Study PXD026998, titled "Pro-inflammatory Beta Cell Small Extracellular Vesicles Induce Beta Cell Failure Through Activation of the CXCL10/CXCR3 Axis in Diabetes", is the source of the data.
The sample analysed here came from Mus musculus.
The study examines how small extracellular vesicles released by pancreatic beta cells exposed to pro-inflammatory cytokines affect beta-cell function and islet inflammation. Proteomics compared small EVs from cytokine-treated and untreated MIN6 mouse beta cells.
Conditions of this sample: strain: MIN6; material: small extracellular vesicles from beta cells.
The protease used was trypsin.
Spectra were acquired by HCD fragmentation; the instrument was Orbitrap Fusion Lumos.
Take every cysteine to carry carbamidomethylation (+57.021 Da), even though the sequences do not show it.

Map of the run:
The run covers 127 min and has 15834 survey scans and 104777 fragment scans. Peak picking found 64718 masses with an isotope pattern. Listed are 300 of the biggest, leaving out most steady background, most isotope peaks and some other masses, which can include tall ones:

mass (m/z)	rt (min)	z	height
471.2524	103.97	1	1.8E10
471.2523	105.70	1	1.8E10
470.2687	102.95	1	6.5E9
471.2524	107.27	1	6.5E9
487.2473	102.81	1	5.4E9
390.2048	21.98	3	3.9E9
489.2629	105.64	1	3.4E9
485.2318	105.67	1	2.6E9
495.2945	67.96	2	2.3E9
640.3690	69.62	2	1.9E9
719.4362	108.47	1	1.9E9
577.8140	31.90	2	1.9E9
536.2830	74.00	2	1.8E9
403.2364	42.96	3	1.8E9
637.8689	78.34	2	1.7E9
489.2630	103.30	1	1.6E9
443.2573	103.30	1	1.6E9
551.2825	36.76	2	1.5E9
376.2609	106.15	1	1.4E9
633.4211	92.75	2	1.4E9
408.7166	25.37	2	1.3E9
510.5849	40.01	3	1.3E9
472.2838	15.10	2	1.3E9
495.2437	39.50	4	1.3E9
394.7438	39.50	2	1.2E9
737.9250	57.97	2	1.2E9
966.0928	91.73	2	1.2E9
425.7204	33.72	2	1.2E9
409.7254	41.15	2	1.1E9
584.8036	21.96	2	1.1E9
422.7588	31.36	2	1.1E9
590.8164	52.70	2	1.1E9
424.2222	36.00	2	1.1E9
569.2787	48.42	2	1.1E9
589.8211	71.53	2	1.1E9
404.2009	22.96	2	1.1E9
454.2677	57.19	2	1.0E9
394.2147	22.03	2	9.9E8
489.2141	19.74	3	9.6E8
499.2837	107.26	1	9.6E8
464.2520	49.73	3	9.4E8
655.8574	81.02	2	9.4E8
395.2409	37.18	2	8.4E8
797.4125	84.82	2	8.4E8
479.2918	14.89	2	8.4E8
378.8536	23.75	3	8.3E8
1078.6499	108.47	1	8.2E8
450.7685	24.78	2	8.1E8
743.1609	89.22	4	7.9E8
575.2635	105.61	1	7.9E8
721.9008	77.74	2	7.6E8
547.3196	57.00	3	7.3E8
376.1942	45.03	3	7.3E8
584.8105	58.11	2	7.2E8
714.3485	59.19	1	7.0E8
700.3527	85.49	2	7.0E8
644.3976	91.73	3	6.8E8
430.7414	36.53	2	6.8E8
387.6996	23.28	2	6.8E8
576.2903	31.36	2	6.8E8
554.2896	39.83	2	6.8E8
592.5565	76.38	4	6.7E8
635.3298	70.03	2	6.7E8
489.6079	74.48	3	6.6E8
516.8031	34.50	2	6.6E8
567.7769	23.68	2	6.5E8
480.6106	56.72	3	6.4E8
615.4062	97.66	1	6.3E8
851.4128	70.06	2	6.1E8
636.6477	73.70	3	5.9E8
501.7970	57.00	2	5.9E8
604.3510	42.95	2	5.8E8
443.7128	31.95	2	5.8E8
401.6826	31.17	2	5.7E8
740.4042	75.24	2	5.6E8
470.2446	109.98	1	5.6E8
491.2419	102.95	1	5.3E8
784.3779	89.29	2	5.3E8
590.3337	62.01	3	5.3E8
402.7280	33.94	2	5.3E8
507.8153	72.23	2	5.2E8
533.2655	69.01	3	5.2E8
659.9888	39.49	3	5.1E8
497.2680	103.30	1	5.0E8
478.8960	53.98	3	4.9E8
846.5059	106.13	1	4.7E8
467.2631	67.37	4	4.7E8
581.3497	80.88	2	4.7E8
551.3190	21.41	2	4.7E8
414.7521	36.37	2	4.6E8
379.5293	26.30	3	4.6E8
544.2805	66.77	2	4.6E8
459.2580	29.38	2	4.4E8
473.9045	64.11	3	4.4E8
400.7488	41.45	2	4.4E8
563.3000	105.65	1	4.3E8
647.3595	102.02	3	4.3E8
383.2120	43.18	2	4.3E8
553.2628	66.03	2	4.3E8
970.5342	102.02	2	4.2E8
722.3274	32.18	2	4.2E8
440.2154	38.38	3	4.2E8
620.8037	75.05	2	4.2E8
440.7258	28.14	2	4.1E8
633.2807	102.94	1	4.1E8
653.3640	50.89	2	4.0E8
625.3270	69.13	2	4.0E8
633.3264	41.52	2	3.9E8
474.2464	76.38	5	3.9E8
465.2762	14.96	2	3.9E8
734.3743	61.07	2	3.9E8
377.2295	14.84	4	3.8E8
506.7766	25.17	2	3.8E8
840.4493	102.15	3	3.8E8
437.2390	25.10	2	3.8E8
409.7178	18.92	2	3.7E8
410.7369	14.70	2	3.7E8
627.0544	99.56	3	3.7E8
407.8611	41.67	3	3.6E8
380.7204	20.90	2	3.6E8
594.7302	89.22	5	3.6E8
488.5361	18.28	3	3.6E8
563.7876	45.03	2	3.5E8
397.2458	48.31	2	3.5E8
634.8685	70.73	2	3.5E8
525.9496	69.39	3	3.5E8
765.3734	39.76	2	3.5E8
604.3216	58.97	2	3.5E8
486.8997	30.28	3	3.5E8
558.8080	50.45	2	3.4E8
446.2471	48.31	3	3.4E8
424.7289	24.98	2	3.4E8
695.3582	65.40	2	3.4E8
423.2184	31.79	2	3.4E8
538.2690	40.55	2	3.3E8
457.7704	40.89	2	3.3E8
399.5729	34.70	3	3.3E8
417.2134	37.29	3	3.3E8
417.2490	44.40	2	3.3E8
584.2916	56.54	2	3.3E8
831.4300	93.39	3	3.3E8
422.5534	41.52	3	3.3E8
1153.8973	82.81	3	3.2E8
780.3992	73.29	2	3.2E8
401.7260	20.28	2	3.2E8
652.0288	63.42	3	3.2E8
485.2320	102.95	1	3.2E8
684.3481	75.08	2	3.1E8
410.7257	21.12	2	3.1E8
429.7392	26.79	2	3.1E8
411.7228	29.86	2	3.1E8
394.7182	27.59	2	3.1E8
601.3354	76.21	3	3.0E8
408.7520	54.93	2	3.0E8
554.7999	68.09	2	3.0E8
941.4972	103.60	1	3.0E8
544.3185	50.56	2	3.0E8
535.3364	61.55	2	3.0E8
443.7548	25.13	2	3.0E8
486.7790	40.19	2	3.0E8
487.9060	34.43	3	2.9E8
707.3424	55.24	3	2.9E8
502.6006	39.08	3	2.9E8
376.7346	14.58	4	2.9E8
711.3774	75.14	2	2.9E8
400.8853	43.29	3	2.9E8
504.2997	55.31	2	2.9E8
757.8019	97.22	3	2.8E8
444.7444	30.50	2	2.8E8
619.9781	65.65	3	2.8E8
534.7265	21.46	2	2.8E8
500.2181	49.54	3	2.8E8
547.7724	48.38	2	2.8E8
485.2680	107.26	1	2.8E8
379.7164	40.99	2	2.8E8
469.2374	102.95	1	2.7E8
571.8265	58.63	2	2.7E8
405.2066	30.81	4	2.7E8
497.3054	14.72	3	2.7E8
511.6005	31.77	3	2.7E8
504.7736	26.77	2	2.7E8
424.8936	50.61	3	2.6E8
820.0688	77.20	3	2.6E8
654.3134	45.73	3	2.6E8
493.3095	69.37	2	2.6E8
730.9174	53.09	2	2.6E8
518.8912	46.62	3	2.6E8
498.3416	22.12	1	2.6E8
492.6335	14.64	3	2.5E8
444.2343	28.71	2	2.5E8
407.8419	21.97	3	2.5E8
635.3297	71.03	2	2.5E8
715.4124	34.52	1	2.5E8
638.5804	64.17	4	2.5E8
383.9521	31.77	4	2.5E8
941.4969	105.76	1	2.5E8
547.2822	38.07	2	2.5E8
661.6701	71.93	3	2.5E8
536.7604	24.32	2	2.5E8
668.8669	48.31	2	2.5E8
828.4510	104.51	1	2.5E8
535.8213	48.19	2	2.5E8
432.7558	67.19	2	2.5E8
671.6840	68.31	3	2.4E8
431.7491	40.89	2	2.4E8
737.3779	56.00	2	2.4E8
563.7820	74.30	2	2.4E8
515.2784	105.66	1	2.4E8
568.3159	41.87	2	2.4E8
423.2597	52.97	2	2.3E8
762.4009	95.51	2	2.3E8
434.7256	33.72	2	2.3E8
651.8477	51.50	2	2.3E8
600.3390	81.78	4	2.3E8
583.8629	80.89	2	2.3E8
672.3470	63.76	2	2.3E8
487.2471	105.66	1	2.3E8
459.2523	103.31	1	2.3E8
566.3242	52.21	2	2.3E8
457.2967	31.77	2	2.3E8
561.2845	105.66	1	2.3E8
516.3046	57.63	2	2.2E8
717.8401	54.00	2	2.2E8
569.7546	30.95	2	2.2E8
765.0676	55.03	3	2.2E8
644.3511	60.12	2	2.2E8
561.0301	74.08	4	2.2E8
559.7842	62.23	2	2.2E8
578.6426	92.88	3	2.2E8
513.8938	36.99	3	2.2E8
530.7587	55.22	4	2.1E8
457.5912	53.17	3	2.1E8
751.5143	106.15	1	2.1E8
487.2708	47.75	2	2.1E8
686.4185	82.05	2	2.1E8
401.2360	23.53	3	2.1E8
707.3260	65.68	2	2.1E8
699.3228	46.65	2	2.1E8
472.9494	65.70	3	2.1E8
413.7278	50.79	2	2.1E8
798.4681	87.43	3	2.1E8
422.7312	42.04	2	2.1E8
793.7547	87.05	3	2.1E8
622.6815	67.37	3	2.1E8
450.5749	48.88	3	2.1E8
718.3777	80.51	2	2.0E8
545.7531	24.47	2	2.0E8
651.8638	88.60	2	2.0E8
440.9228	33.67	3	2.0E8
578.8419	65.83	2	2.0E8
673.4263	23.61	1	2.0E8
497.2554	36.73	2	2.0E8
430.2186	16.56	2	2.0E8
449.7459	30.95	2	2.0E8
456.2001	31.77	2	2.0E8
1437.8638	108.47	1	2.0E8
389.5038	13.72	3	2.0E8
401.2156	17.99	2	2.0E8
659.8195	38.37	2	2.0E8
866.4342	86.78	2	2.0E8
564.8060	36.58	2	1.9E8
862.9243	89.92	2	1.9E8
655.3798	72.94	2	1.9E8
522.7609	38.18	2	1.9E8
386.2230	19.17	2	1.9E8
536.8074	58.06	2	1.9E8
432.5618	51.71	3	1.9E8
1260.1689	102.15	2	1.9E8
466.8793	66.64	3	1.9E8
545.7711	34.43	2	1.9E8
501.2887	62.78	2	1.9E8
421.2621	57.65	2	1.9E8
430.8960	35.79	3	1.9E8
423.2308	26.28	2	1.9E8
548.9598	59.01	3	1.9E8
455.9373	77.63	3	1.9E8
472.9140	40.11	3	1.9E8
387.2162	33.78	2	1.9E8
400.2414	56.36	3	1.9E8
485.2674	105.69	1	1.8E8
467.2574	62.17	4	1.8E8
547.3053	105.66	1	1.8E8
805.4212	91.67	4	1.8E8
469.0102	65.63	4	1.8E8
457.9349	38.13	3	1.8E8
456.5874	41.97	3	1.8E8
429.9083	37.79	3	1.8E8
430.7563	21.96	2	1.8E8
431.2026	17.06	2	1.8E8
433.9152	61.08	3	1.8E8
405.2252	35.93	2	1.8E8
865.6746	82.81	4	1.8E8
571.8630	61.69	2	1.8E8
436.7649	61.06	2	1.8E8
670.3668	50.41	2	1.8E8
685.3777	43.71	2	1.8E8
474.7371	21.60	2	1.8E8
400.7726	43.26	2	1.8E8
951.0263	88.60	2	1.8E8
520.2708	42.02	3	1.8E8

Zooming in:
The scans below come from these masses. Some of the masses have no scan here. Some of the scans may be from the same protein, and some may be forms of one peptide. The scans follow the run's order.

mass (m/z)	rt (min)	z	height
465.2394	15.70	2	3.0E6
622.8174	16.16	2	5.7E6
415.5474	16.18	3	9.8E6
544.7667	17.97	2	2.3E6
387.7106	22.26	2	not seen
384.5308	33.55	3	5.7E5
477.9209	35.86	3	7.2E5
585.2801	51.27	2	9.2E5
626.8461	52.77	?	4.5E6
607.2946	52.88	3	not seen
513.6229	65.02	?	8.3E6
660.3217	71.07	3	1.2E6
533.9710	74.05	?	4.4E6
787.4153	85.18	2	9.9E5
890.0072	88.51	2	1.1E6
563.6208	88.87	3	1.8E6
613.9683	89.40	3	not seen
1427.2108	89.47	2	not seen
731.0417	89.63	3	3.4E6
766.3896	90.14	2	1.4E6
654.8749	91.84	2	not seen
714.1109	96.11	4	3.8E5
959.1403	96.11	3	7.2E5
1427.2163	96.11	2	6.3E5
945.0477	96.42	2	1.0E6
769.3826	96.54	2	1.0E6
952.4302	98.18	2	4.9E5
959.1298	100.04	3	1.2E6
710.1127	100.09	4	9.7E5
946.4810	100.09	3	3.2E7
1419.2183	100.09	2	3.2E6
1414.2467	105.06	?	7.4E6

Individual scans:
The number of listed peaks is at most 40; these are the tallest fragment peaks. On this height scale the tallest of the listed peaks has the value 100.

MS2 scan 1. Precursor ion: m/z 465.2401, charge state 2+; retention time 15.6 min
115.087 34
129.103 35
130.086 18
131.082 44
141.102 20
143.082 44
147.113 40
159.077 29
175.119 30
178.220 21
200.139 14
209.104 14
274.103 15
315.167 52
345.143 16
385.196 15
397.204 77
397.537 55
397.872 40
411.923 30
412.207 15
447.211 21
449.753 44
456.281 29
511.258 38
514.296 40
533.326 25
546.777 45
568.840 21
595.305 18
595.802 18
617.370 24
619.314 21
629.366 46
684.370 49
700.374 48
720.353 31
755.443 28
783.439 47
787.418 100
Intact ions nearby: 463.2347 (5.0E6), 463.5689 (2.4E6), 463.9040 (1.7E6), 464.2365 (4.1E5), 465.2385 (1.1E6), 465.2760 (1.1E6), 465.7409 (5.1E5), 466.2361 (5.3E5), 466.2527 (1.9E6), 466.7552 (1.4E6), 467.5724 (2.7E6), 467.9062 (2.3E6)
Peak labels: y3 +PQA = 315.167, y5 +AK = 514.296, y7 +GE = 700.374, b2 +AA = 143.082, y8-H2O(2+) = 385.196, b9-NH3(2+) = 412.207, a2 = 115.087
Peptide: AASGEAKPQA - 0.65

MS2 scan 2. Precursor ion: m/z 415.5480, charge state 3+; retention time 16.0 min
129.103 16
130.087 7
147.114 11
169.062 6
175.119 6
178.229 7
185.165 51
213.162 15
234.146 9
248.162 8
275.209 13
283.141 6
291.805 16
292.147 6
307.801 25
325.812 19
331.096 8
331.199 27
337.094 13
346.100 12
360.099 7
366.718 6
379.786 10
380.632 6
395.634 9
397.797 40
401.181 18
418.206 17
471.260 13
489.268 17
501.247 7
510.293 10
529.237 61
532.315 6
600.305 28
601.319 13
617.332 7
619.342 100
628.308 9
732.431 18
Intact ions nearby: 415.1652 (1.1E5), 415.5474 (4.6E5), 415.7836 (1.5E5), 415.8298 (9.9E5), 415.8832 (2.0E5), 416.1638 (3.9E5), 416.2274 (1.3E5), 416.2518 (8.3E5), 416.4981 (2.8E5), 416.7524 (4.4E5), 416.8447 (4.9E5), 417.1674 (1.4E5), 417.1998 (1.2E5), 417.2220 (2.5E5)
Peak labels: y1 +K = 147.114, y2 +S = 234.146, y3 +P = 331.199, y5 +GT = 489.268, y6 +Q = 617.332, b3 +RDE = 401.181, b4 +Q = 529.237, b5 +V = 628.308, y1-H2O = 129.103, y1-NH3 = 130.087, y5-H2O = 471.260, y6-NH3 = 600.305, a4 = 501.247
Peptide: RDEQVQGTPSK - 0.99

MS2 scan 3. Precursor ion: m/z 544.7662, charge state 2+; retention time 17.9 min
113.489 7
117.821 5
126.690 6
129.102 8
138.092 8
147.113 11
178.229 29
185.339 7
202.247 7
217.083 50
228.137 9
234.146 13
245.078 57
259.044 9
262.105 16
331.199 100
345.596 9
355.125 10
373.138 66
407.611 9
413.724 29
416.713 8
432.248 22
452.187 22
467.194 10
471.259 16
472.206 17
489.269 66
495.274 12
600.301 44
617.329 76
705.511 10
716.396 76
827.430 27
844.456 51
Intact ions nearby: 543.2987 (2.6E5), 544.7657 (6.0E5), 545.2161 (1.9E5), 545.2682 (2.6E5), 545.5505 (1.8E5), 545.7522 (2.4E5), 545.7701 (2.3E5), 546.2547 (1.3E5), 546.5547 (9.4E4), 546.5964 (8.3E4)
Relative to scan 2, the neutral mass is about 156.10 Da lighter. The peaks in common include scan 2's y1, y2, y3, y5 and y6. Shifted by that mass: that scan's b3 to 245.078 (b2 here), b4 to 373.138 (b3 here), b5 to 472.206 (b4 here).
Peak labels: y1 +K = 147.113, y2 +S = 234.146, y3 +P = 331.199, y4 +T = 432.248, y5 +G = 489.269, y6 +Q = 617.329, y7 +V = 716.396, y8 +Q = 844.456, b2 +DE = 245.078, b3 +Q = 373.138, b4 +V = 472.206, y1-H2O = 129.102, y5-H2O = 471.259, y6-NH3 = 600.301, y8-NH3 = 827.430, y8-H2O(2+) = 413.724, b3-H2O = 355.125, a2 = 217.083, internal QV = 228.137
Peptide: DEQVQGTPSK - 0.99

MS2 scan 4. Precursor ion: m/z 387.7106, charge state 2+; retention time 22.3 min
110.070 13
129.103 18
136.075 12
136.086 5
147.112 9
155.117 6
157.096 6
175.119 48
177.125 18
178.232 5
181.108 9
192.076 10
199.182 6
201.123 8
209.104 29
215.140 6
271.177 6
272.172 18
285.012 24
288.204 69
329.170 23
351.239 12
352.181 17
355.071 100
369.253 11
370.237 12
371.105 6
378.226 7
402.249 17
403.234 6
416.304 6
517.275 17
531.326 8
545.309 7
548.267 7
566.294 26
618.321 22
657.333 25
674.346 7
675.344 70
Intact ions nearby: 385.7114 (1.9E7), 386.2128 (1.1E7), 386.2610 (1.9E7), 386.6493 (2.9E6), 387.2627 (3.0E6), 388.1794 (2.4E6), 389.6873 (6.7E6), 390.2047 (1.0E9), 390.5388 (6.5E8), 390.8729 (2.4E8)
Peak labels: y1 +R = 175.119, y2 +L = 288.204, y3 +N = 402.249, y5 +DT = 618.321, y6 +G = 675.344, b2 +VG = 157.096, y2-NH3 = 271.177, y6-H2O = 657.333, y6-H2O(2+) = 329.170, a2 = 129.103
Peptide: VGDTNLR - 0.95

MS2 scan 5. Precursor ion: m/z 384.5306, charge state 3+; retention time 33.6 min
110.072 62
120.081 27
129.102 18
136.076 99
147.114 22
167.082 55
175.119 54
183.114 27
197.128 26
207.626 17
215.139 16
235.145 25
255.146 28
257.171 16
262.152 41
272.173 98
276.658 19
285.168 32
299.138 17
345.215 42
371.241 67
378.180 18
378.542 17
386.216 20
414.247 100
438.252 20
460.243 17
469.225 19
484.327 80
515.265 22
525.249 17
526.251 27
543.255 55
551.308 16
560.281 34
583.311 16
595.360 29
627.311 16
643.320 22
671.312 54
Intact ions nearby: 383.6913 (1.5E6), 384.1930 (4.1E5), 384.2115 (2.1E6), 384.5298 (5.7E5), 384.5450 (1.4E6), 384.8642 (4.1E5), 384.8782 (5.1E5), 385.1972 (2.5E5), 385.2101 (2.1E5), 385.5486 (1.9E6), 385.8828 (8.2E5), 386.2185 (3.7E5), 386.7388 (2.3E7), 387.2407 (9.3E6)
Peak labels: y1 +K = 147.114, y5 = 627.311, y1-H2O = 129.102, a2 = 235.145, imm. H = 110.072, imm. Y = 136.076
Peptide: VYYVDHVEK - 0.30

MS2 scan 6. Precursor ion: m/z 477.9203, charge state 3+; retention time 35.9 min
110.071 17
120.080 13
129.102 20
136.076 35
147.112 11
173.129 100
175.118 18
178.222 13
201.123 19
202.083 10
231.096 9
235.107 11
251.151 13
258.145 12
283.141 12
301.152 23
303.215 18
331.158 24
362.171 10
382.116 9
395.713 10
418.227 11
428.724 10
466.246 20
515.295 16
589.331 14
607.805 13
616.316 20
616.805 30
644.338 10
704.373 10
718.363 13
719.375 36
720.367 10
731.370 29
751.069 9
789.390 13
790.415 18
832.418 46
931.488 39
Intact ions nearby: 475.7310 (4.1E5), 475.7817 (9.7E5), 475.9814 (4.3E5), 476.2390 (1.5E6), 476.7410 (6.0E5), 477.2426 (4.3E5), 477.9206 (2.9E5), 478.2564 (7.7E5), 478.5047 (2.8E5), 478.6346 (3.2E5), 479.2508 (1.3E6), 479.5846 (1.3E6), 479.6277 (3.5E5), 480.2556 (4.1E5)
Peak labels: -
Peptide: no peptide assigned

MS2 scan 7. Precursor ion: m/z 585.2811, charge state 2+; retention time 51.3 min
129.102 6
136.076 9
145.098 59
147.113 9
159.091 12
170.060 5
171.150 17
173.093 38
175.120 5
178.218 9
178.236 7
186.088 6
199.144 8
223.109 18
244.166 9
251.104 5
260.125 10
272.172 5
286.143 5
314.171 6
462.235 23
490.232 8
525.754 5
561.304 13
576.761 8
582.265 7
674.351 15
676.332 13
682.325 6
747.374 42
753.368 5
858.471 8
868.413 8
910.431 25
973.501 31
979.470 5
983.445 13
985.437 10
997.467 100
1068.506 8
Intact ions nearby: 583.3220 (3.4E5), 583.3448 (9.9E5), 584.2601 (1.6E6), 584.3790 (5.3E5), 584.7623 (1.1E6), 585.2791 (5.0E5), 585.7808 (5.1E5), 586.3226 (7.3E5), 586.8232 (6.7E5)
Peak labels: y1 +K = 147.113, y3 +WE = 462.235, y4 +V = 561.304, y5 +D = 676.332, y6 +A = 747.374, y7 +Y = 910.431, y8 +S = 997.467, y9 +A = 1068.506, b2 +TA = 173.093, b3 +S = 260.125, y1-H2O = 129.102, y8-H2O(2+) = 490.232, y9-H2O(2+) = 525.754, a2 = 145.098, precursor-NH3(2+) = 576.761, internal SY-CO = 223.109, internal SY = 251.104, internal ADV = 286.143, imm. Y = 136.076, imm. W = 159.091
Peptide: TASYADVWEK - 0.99

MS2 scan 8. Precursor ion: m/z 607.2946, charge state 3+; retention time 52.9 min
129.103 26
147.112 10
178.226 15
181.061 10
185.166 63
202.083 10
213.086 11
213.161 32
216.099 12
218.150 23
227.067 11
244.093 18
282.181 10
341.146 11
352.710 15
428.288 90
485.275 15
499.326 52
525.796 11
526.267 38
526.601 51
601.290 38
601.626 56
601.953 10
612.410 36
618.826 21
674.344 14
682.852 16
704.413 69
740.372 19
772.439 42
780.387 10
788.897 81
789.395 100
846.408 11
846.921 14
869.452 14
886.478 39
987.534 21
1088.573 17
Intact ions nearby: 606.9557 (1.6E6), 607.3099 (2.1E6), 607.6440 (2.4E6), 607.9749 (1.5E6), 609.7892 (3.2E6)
Peak labels: y6 = 704.413, y6(2+) = 352.710, y9(2+) +SMK = 525.796, y11(2+) +GE = 618.826, y12(2+) +Q = 682.852, y13(2+) +D = 740.372, y14(2+) +P = 788.897, y14(3+) = 526.267, y15(2+) +D = 846.408, b2 +QD = 244.093, b3 +P = 341.146, y12-NH3(2+) = 674.344, y14-NH3(2+) = 780.387, b2-NH3 = 227.067, a2 = 216.099, precursor-H2O(3+) = 601.290, precursor-NH3(3+) = 601.626, y14(3+) isotope = 526.601, y14(2+) isotope = 789.395
Peptide: QDPDQGESMKPLTFAR - 0.90

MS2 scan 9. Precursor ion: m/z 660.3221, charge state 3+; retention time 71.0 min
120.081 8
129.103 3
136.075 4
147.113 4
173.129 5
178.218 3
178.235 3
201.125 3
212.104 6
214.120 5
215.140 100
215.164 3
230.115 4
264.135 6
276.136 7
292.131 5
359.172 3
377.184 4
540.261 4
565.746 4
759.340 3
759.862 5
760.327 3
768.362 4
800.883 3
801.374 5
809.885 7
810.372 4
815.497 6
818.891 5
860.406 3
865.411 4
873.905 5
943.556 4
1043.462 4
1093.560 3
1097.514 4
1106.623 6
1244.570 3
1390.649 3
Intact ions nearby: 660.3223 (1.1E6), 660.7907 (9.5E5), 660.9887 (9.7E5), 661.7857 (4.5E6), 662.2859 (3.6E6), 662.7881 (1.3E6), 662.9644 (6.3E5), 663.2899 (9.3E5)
Peak labels: -
Peptide: unassigned

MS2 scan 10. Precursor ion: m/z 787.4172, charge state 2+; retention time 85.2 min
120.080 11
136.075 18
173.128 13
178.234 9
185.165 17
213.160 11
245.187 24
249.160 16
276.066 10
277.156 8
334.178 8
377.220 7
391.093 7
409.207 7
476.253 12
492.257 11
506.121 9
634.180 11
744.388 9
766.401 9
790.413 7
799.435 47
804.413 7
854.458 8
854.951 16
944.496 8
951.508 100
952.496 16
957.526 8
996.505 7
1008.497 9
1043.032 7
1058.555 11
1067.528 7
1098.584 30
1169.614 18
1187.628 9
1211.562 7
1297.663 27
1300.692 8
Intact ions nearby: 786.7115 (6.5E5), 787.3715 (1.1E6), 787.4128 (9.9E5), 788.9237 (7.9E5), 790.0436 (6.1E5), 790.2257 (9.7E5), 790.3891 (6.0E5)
Peak labels: y7 = 854.458, y8 +P = 951.508, y9 +F = 1098.584, y10 +A = 1169.614, y12 +GA = 1297.663, b2 +YL = 277.156, b3 +G = 334.178, b5 +AA = 476.253, a2 = 249.160, imm. F = 120.080, imm. Y = 136.075
Peptide: YLGAAFPFGYQAIR - 0.90
Probably co-isolated: CDDDQQPSILETAHQVLFDK, 3+, precursor 787.04. Ions: b2 = 276.066, b3 = 391.093, y3 = 409.207, b4 = 506.121, b5 = 634.180, y8 = 957.526, y11 = 1300.692

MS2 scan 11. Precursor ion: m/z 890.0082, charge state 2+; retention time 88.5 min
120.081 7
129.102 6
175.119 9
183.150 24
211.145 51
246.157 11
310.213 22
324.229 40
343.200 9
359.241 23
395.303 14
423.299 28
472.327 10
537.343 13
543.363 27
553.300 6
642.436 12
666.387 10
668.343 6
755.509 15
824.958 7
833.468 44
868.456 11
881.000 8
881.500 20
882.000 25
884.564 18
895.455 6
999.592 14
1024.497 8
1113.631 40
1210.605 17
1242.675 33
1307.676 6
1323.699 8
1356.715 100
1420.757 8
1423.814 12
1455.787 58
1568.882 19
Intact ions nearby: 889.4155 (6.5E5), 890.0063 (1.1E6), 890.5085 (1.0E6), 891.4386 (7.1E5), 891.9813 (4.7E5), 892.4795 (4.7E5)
Peak labels: y1 +R = 175.119, y2 +A = 246.157, y3 +I = 359.241, y4 +I = 472.327, y5 +A = 543.363, y6 +V = 642.436, y7 +L = 755.509, y8 +E = 884.564, y9 +D = 999.592, y10 +N = 1113.631, y11 +E = 1242.675, y12 +N = 1356.715, y13 +V = 1455.787, y14 +I = 1568.882, y15(2+) +P = 833.468, b2 +LP = 211.145, b3 +I = 324.229, b4 +V = 423.299, b5 +N = 537.343, b6 +E = 666.387, b8 +ND = 895.455, b9 +E = 1024.497, b12 +LVA = 1307.676, b13 +I = 1420.757, y15-NH3(2+) = 824.958, a2 = 183.150, a4 = 395.303, precursor-H2O(2+) = 881.000, precursor-NH3(2+) = 881.500, internal PIV = 310.213, internal PIVNE = 553.300, precursor-NH3(2+) isotope = 882.000
Peptide: LPIVNENDELVAIIAR - 0.99

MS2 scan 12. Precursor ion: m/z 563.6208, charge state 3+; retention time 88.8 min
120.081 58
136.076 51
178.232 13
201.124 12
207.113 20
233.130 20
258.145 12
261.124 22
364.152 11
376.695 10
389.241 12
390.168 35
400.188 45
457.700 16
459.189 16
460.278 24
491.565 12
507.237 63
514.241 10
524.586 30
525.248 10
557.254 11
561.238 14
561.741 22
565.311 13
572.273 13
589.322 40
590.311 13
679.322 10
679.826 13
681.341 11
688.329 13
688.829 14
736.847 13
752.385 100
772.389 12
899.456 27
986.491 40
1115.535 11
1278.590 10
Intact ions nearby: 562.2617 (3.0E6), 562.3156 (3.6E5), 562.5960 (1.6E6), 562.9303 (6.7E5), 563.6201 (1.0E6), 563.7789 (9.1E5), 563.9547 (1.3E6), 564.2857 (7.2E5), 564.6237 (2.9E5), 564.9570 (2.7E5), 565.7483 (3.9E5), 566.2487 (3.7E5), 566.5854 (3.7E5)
Peak labels: y3 +LEK = 389.241, y4 +A = 460.278, y5 +E = 589.322, y6 +Y = 752.385, y6(2+) = 376.695, y7 +F = 899.456, y8 +S = 986.491, y9 +E = 1115.535, y10 +Y = 1278.590, y11(2+) +P = 688.329, b2 +LS = 201.124, y2-H2O = 258.145, y11-H2O(2+) = 679.322, b7-H2O = 772.389, internal PY-CO = 233.130, internal PY = 261.124, internal ESF = 364.152, internal PYE = 390.168, imm. F = 120.081, imm. Y = 136.076, y11-H2O(2+) isotope = 679.826, y11(2+) isotope = 688.829
Peptide: LSIPYESFYEALEK - 0.99

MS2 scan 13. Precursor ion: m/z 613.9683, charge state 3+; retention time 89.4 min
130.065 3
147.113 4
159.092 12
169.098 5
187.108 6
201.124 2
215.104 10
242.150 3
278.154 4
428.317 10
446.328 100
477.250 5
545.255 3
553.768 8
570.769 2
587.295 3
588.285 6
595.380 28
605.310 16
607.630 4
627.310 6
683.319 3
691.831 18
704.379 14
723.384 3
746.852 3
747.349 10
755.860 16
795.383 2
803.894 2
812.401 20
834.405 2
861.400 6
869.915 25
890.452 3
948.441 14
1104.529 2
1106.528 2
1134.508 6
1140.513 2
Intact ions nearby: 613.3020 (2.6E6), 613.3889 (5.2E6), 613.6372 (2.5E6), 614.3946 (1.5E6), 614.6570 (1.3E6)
Peak labels: y1 +K = 147.113, y10 = 1106.528, y10(2+) = 553.768, y11(2+) +F = 627.310, y12(2+) +E = 691.831, b8 = 890.452, y2-NH3 = 201.124, y10-NH3(2+) = 545.255, y12-NH3(2+) = 683.319, precursor-NH3(3+) = 607.630
Peptide: EGRLEFASMFDTVHAK with an M+2 precursor - 0.55

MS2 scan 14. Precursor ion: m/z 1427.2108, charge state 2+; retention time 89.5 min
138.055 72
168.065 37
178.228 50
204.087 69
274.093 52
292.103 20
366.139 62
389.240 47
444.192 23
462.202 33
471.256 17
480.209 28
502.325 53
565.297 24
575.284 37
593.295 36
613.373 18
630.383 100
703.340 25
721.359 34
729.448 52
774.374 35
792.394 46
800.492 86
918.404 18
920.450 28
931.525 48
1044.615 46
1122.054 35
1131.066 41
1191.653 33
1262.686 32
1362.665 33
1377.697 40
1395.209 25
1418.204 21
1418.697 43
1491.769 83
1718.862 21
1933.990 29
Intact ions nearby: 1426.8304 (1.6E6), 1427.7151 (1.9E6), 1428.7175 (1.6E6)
Peak labels: y3 +LEK = 389.240, y4 +L = 502.325, y5 +Q = 630.383, y6 +V = 729.448, y7 +A = 800.492, y8 +M = 931.525, y9 +L = 1044.615, y10 +M[Oxidation] = 1191.653, y11 +A = 1262.686, y12 +D = 1377.697, y13 +N = 1491.769, y15 +NI = 1718.862, y18 +GGT = 1933.990, y21(2+) +QAQ = 1131.066, b5 = 480.209, b6 +I = 593.295, b7 +Q = 721.359, b8 +A = 792.394, b9 +Q = 920.450, b14 = 1362.665, y21-H2O(2+) = 1122.054, b5-H2O = 462.202, b6-H2O = 575.284, b7-H2O = 703.340, b8-H2O = 774.374, a6 = 565.297, precursor-CH4SO(2+) = 1395.209, precursor-H2O(2+) = 1418.204, precursor-NH3(2+) = 1418.697
Peptide: SYATGIQAQGGTNINDAM[Oxidation]LMAVQLLEK - 0.99

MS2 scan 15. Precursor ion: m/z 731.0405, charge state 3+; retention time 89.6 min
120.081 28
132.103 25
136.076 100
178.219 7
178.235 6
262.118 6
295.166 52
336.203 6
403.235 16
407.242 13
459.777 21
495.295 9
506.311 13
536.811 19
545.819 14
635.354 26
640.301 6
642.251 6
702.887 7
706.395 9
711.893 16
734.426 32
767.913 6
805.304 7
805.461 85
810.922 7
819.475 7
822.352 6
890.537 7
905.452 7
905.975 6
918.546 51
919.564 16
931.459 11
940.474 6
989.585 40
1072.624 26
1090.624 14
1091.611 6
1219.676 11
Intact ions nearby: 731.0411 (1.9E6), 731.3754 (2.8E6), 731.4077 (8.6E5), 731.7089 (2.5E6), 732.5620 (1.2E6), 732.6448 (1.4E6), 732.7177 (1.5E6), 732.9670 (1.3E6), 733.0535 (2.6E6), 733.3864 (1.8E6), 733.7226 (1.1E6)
Peak labels: y1 +L = 132.103, y2 +Y = 295.166, y6 = 640.301, b3 +VVH = 336.203, b4 +A = 407.242, b5 +V = 506.311, b6 +E = 635.354, b7 +V = 734.426, b8 +A = 805.461, b8(2+) = 403.235, b9 +L = 918.546, b9(2+) = 459.777, b10 +A = 989.585, b10(2+) = 495.295, b11 +T = 1090.624, b11(2+) = 545.819, b14(2+) +FNA = 711.893, b11-H2O = 1072.624, b11-H2O(2+) = 536.811, b14-H2O(2+) = 702.887, b16-H2O(2+) = 810.922, b19-NH3(2+) = 940.474, internal FN = 262.118, imm. F = 120.081, imm. Y = 136.076
Peptide: VVHAVEVALATFNAESNGSYL - 0.99

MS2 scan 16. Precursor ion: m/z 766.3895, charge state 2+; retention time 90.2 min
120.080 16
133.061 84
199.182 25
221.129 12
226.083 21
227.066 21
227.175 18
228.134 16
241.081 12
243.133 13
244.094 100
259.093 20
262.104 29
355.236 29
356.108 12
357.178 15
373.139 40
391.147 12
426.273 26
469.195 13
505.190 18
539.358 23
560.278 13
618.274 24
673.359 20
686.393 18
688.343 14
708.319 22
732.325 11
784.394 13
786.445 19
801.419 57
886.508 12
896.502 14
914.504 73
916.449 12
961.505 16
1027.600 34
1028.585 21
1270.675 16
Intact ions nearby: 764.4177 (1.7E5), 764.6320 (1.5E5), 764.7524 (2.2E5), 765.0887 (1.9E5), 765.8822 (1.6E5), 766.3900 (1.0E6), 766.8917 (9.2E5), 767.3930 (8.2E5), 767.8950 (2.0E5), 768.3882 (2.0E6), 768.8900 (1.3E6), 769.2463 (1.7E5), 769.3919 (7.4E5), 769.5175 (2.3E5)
Peak labels: y1 +N = 133.061, y2 +E = 262.104, y3 +E = 391.147, y4 +N = 505.190, y5 +L = 618.274, b2 +LL = 227.175, b3 +Q = 355.236, b4 +A = 426.273, b5 +L = 539.358, b6 +M[Oxidation] = 686.393, b7 +D = 801.419, b8 +I = 914.504, b11 +LNE = 1270.675, y2-H2O = 244.094, y3-H2O = 373.139, b7-NH3 = 784.394, a2 = 199.182, a8 = 886.508, internal LN = 228.134, internal EE-H2O = 241.081, internal EE = 259.093, internal LNE = 357.178
Peptide: LLQALM[Oxidation]DILNEEN - 0.99

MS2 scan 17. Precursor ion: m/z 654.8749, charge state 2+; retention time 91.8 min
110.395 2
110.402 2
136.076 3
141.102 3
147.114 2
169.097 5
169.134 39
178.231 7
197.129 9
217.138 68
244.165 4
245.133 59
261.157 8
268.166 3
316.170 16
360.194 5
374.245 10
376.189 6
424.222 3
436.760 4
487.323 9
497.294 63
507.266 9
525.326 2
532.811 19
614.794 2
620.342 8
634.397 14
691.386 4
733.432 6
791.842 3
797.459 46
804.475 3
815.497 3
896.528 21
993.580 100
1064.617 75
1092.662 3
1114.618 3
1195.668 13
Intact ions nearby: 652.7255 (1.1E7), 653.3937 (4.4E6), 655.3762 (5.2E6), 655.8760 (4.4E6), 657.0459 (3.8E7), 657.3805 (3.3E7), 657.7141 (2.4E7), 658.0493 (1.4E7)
Peak labels: y1 +K = 147.114, y3 +GG = 261.157, y4 +L = 374.245, y5 +I = 487.323, y6 +F = 634.397, y7 +Y = 797.459, y8 +V = 896.528, y9 +P = 993.580, y9(2+) = 497.294, y10 +A = 1064.617, y10(2+) = 532.811, y11 +M = 1195.668, b2 +IM = 245.133, b3 +A = 316.170, a2 = 217.138, internal AP-CO = 141.102, internal AP = 169.097, internal PV-CO = 169.134, internal PV = 197.129, internal APV = 268.166, internal PVY = 360.194, internal YFI = 424.222, internal PVYF = 507.266, internal PVYFIL = 733.432, imm. Y = 136.076
Peptide: IMAPVYFILGGK - 0.99

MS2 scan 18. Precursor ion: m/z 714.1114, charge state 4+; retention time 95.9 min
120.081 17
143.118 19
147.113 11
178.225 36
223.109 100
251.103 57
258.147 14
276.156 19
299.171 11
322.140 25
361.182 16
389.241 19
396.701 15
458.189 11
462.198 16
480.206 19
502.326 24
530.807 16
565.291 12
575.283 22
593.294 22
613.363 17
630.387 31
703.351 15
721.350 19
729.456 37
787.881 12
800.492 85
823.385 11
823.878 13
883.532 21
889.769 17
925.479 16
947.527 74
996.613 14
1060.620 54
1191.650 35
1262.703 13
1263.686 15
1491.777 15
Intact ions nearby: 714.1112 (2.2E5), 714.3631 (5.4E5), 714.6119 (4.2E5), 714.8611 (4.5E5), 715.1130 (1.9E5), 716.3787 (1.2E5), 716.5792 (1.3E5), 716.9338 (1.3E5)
The same neutral mass as scan 14, in a different charge state, but 6 min later. A modification may sit on another residue here, which would move the fragments between the two sites. The peaks in common include scan 14's y3, y4, y5, y6, y7, y10, y11 and y13.
Peak labels: y1 +K = 147.113, y2 +E = 276.156, y3 +L = 389.241, y4 +L = 502.326, y5 +Q = 630.387, y6 +V = 729.456, y7 +A = 800.492, y8 +M[Oxidation] = 947.527, y9 +L = 1060.620, y9(2+) = 530.807, y10 +M = 1191.650, y11 +A = 1262.703, y13 +ND = 1491.777, b2 +SY = 251.103, b3 +A = 322.140, b5 +TG = 480.206, b6 +I = 593.294, b7 +Q = 721.350, y2-H2O = 258.147, y5-NH3 = 613.363, y8-CH4SO = 883.532, y9-CH4SO = 996.613, b5-H2O = 462.198, b6-H2O = 575.283, b7-H2O = 703.351, a2 = 223.109, internal GIQ = 299.171
Peptide: SYATGIQAQGGTNINDAMLM[Oxidation]AVQLLEK - 0.99

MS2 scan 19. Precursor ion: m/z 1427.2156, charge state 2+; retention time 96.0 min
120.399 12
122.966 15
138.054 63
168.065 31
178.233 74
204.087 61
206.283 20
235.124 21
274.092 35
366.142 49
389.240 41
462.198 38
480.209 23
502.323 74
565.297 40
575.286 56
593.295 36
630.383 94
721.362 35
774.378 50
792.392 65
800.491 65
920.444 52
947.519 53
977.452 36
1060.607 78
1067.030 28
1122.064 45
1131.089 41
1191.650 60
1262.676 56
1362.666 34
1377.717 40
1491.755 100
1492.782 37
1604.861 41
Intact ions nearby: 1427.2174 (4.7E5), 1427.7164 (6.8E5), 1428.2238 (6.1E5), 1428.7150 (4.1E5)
The same neutral mass as scan 18, at another charge and at about the same time. The peaks in common include scan 18's y4, y5, y7, y8, y9, y10, y11 and y13.
Peak labels: y3 +LEK = 389.240, y4 +L = 502.323, y5 +Q = 630.383, y7 +AV = 800.491, y8 +M[Oxidation] = 947.519, y9 +L = 1060.607, y10 +M = 1191.650, y11 +A = 1262.676, y12 +D = 1377.717, y13 +N = 1491.755, y14 +I = 1604.861, y20(2+) = 1067.030, b5 = 480.209, b6 +I = 593.295, b7 +Q = 721.362, b8 +A = 792.392, b9 +Q = 920.444, b14 = 1362.666, y21-H2O(2+) = 1122.064, b5-H2O = 462.198, b6-H2O = 575.286, b8-H2O = 774.378, a6 = 565.297
Peptide: SYATGIQAQGGTNINDAMLM[Oxidation]AVQLLEK - 0.99

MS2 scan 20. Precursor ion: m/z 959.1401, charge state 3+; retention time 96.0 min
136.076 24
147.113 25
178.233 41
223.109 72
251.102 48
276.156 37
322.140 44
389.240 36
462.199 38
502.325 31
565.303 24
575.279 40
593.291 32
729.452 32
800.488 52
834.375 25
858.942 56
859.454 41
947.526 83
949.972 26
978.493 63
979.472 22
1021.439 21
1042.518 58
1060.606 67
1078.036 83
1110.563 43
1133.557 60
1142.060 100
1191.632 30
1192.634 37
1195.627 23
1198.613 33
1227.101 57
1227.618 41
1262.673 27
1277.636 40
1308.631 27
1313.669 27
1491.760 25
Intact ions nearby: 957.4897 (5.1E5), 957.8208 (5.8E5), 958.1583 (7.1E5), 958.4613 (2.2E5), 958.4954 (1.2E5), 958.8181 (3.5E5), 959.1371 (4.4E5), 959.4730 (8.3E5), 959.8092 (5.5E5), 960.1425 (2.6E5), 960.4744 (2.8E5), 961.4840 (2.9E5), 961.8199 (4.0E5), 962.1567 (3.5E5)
Relative to scan 19, the neutral mass is about 21.98 Da heavier. The peaks in common include scan 19's b6, y3, y4, y7, y8, y9 and y11. Shifted by that mass, divided by the ion's charge: scan 19's y20(2+) to 1078.036.
Peak labels: y1 +K = 147.113, y2 +E = 276.156, y3 +L = 389.240, y4 +L = 502.325, y6 +VQ = 729.452, y7 +A = 800.488, y8 +M[Oxidation] = 947.526, y9 +L = 1060.606, y11 +AM = 1262.673, y17(2+) = 949.972, y18(2+) +G = 978.493, y19(2+) +Q = 1042.518, y20(2+) +A = 1078.036, y21(2+) +Q = 1142.060, y22(2+) +I = 1198.613, y23(2+) +G = 1227.101, y24(2+) +T = 1277.636, b2 +SY = 251.102, b3 +A = 322.140, b6 +TGI = 593.291, y21-NH3(2+) = 1133.557, b5-H2O = 462.199, b6-H2O = 575.279, a2 = 223.109, a6 = 565.303, imm. Y = 136.076
Peptide: SYATGIQAQGGTNINDAMLM[Oxidation]AVQLLEK, carrying a sodium ion in place of a proton (+21.982 Da) at an undetermined site - 0.90

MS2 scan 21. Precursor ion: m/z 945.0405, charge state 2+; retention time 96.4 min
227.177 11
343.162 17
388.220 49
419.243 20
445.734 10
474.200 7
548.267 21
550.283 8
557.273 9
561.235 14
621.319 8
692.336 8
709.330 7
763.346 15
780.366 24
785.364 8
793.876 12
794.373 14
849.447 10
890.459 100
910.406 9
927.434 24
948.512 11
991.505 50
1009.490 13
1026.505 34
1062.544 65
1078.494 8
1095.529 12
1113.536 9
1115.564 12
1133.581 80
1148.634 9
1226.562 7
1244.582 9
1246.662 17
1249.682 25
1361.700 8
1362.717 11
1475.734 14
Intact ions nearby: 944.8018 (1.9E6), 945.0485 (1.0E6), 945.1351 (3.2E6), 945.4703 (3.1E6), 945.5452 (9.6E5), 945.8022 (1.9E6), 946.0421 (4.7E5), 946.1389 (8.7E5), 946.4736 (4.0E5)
Peak labels: y4 = 388.220, y8 = 849.447, y9 +V = 948.512, y11 +SL = 1148.634, y12 +T = 1249.682, b2 +IL = 227.177
Peptide: ILVNSITSLVNTFVPSGK - 0.90

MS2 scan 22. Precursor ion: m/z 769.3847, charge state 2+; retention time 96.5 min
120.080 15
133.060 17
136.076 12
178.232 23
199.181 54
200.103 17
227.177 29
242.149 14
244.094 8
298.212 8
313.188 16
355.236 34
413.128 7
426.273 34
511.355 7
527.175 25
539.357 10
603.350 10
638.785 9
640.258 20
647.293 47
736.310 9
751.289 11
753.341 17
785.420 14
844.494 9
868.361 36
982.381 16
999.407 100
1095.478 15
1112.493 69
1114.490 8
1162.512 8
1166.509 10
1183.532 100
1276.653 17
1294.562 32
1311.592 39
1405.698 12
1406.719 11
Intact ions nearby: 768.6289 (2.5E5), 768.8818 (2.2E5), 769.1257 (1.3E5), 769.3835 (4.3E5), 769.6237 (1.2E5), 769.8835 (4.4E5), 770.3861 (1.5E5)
Relative to scan 16, the neutral mass is about 5.99 Da heavier. Recurring here: that scan's b2, b3, b4, b5 and y1. Moved by the same mass: scan 16's b11 to 1276.653.
Peak labels: y1 +N = 133.060, y3 +E[Cation:Na]E = 413.128, y4 +N = 527.175, y5 +L = 640.258, y6 +I = 753.341, y7 +D = 868.361, y8 +M = 999.407, y9 +L = 1112.493, y10 +A = 1183.532, y11 +Q = 1311.592, b2 +LL = 227.177, b3 +Q = 355.236, b4 +A = 426.273, b5 +L = 539.357, b7 +MD = 785.420, b11 = 1276.653, b12 +E = 1405.698, y2-H2O = 244.094, y6-NH3 = 736.310, y8-NH3 = 982.381, y9-NH3 = 1095.478, y10-NH3 = 1166.509, y11-NH3 = 1294.562, a2 = 199.181, internal QA = 200.103, internal LQ = 242.149, internal LQA = 313.188
Peptide: LLQALMDILNEEN and a sodium ion in place of a proton (+21.982 Da), position not fixed by the fragments - 0.90

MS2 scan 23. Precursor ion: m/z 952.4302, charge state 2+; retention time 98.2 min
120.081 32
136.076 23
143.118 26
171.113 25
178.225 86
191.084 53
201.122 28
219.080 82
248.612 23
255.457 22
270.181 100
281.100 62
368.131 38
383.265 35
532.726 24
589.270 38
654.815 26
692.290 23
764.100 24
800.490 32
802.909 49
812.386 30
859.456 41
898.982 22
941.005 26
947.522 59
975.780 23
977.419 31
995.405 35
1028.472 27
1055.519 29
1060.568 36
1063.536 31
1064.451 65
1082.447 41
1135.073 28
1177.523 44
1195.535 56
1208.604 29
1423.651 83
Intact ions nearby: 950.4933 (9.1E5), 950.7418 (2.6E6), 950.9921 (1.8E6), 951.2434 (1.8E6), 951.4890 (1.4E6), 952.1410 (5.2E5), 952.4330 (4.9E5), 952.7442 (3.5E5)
Peak labels: y2 +MM = 281.100, y3 +S = 368.131, b6 = 692.290, b9 +ATM = 995.405, b10 +S = 1082.447, b11 +I = 1195.535, b13 +LD = 1423.651, b9-H2O = 977.419, b10-H2O = 1064.451, b11-H2O = 1177.523, imm. Y = 136.076
Peptide: YLGDQDATMSILDISMM - 0.90

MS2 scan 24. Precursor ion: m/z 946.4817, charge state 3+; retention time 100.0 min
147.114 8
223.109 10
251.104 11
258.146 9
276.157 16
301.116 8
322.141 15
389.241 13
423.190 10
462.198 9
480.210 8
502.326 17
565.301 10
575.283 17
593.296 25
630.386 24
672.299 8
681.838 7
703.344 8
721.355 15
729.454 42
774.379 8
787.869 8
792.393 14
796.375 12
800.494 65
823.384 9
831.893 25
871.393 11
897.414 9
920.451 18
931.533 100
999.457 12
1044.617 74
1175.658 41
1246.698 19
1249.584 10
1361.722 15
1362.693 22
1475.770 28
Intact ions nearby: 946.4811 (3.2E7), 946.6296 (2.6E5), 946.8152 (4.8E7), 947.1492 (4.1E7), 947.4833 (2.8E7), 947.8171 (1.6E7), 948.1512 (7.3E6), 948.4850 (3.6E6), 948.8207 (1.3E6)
Relative to scan 14, this peptide measures about 15.98 Da lighter. Recurring here: scan 14's b9, y3, y4, y5, y6, y7, y8 and y9. Moved by the same mass: scan 14's y10 to 1175.658, y11 to 1246.698, y12 to 1361.722, y13 to 1475.770.
Peak labels: y1 +K = 147.114, y2 +E = 276.157, y3 +L = 389.241, y4 +L = 502.326, y5 +Q = 630.386, y6 +V = 729.454, y7 +A = 800.494, y8 +M = 931.533, y9 +L = 1044.617, y10 +M = 1175.658, y11 +A = 1246.698, y12 +D = 1361.722, y13 +N = 1475.770, b2 +SY = 251.104, b3 +A = 322.141, b4 +T = 423.190, b5 +G = 480.210, b6 +I = 593.296, b7 +Q = 721.355, b8 +A = 792.393, b9 +Q = 920.451, b13 = 1249.584, y2-H2O = 258.146, b5-H2O = 462.198, b6-H2O = 575.283, b7-H2O = 703.344, b8-H2O = 774.379, a2 = 223.109, a6 = 565.301, internal NDA = 301.116
Peptide: SYATGIQAQGGTNINDAMLMAVQLLEK - 0.99

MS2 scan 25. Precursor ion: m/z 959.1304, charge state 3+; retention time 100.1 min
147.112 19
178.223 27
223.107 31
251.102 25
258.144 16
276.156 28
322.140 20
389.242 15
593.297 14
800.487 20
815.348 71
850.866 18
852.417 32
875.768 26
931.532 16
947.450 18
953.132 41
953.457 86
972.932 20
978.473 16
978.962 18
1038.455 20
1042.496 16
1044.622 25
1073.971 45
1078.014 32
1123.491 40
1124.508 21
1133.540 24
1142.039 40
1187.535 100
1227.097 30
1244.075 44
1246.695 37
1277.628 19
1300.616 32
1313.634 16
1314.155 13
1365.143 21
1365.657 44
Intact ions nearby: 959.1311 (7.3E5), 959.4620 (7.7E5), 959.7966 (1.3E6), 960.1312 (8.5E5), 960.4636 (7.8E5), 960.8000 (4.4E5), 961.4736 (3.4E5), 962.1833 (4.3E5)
Compared with scan 24, the neutral mass is about 37.95 Da heavier. The peaks in common include that scan's b6, y1, y2, y3, y7, y8, y9 and y11.
Peak labels: y1 +K = 147.112, y2 +E = 276.156, y3 +L = 389.242, y7 = 800.487, y8 +M = 931.532, y9 +L = 1044.622, y11 +AM = 1246.695, y18(2+) = 978.473, y19(2+) +Q = 1042.496, y20(2+) +A = 1078.014, y21(2+) +Q = 1142.039, y23(2+) +GI = 1227.097, y24(2+) +T = 1277.628, b2 +SY = 251.102, b3 +A = 322.140, b6 +TGI = 593.297, y2-H2O = 258.144, y21-NH3(2+) = 1133.540, a2 = 223.107, precursor-H2O(3+) = 953.132, precursor-NH3(3+) = 953.457
Peptide: SYATGIQAQGGTNINDAMLMAVQLLEK, carrying a calcium ion in place of two protons (+37.947 Da) at an undetermined site - 0.90

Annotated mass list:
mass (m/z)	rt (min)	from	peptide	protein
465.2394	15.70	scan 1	AASGEAKPQA (uncertain)	H1-2, if the peptide is right
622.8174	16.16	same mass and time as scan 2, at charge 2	RDEQVQGTPSK	Pcsk1
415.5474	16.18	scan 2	RDEQVQGTPSK	Pcsk1
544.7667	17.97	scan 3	DEQVQGTPSK	Pcsk1
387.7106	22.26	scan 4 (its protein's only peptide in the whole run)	VGDTNLR	Mpp3 (rests on one peptide)
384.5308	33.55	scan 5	VYYVDHVEK (only a guess)	Itch, if the peptide is right
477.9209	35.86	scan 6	unlabelled	-
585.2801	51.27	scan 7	TASYADVWEK	Glt8d1
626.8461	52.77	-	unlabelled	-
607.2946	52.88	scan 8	QDPDQGESMKPLTFAR	Glt8d1
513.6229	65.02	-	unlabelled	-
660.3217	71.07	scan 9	unlabelled	-
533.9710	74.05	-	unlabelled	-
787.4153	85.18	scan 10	YLGAAFPFGYQAIR	Ffar1
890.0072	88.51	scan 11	LPIVNENDELVAIIAR	Impdh2
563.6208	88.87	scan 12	LSIPYESFYEALEK	Pcsk1
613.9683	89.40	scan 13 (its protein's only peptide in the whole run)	EGRLEFASMFDTVHAK with an M+2 precursor (uncertain)	Cplane1, if the peptide is right (rests on one peptide)
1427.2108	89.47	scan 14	SYATGIQAQGGTNINDAM[Oxidation]LMAVQLLEK	-
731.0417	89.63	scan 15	VVHAVEVALATFNAESNGSYL	-
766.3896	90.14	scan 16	LLQALM[Oxidation]DILNEEN	Pcsk1
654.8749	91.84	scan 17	IMAPVYFILGGK	Asah1
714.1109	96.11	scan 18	SYATGIQAQGGTNINDAMLM[Oxidation]AVQLLEK	-
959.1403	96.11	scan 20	SYATGIQAQGGTNINDAMLM[Oxidation]AVQLLEK with a sodium ion in place of a proton (+21.982 Da) (unlocalised)	-
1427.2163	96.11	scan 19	SYATGIQAQGGTNINDAMLM[Oxidation]AVQLLEK	-
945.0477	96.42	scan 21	ILVNSITSLVNTFVPSGK	Asah1
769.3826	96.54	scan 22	LLQALMDILNEEN + a sodium ion in place of a proton (+21.982 Da) (site open)	Pcsk1
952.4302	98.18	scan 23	YLGDQDATMSILDISMM	-
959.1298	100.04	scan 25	SYATGIQAQGGTNINDAMLMAVQLLEK and a calcium ion in place of two protons (+37.947 Da), position not fixed by the fragments	-
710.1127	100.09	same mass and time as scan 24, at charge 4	SYATGIQAQGGTNINDAMLMAVQLLEK	-
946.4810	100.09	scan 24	SYATGIQAQGGTNINDAMLMAVQLLEK	-
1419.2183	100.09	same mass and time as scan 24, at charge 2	SYATGIQAQGGTNINDAMLMAVQLLEK	-
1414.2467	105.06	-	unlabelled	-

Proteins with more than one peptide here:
- Scans 2, 3, 12, 16 and 22: 4 peptides of Neuroendocrine convertase 1 (Pcsk1, P63239). These scans cover residues 655-665, 693-706 and 741-753 of its 753 residues.
- Scans 7 and 8: 2 peptides of Glycosyltransferase 8 domain-containing protein 1 (Glt8d1, Q6NSU3). These scans cover residues 139-154 and 339-348 of its 371 residues.
- Scans 17 and 21: 2 peptides of Acid ceramidase (Asah1, Q9WV54). These scans cover residues 74-91 and 274-285 of its 394 residues.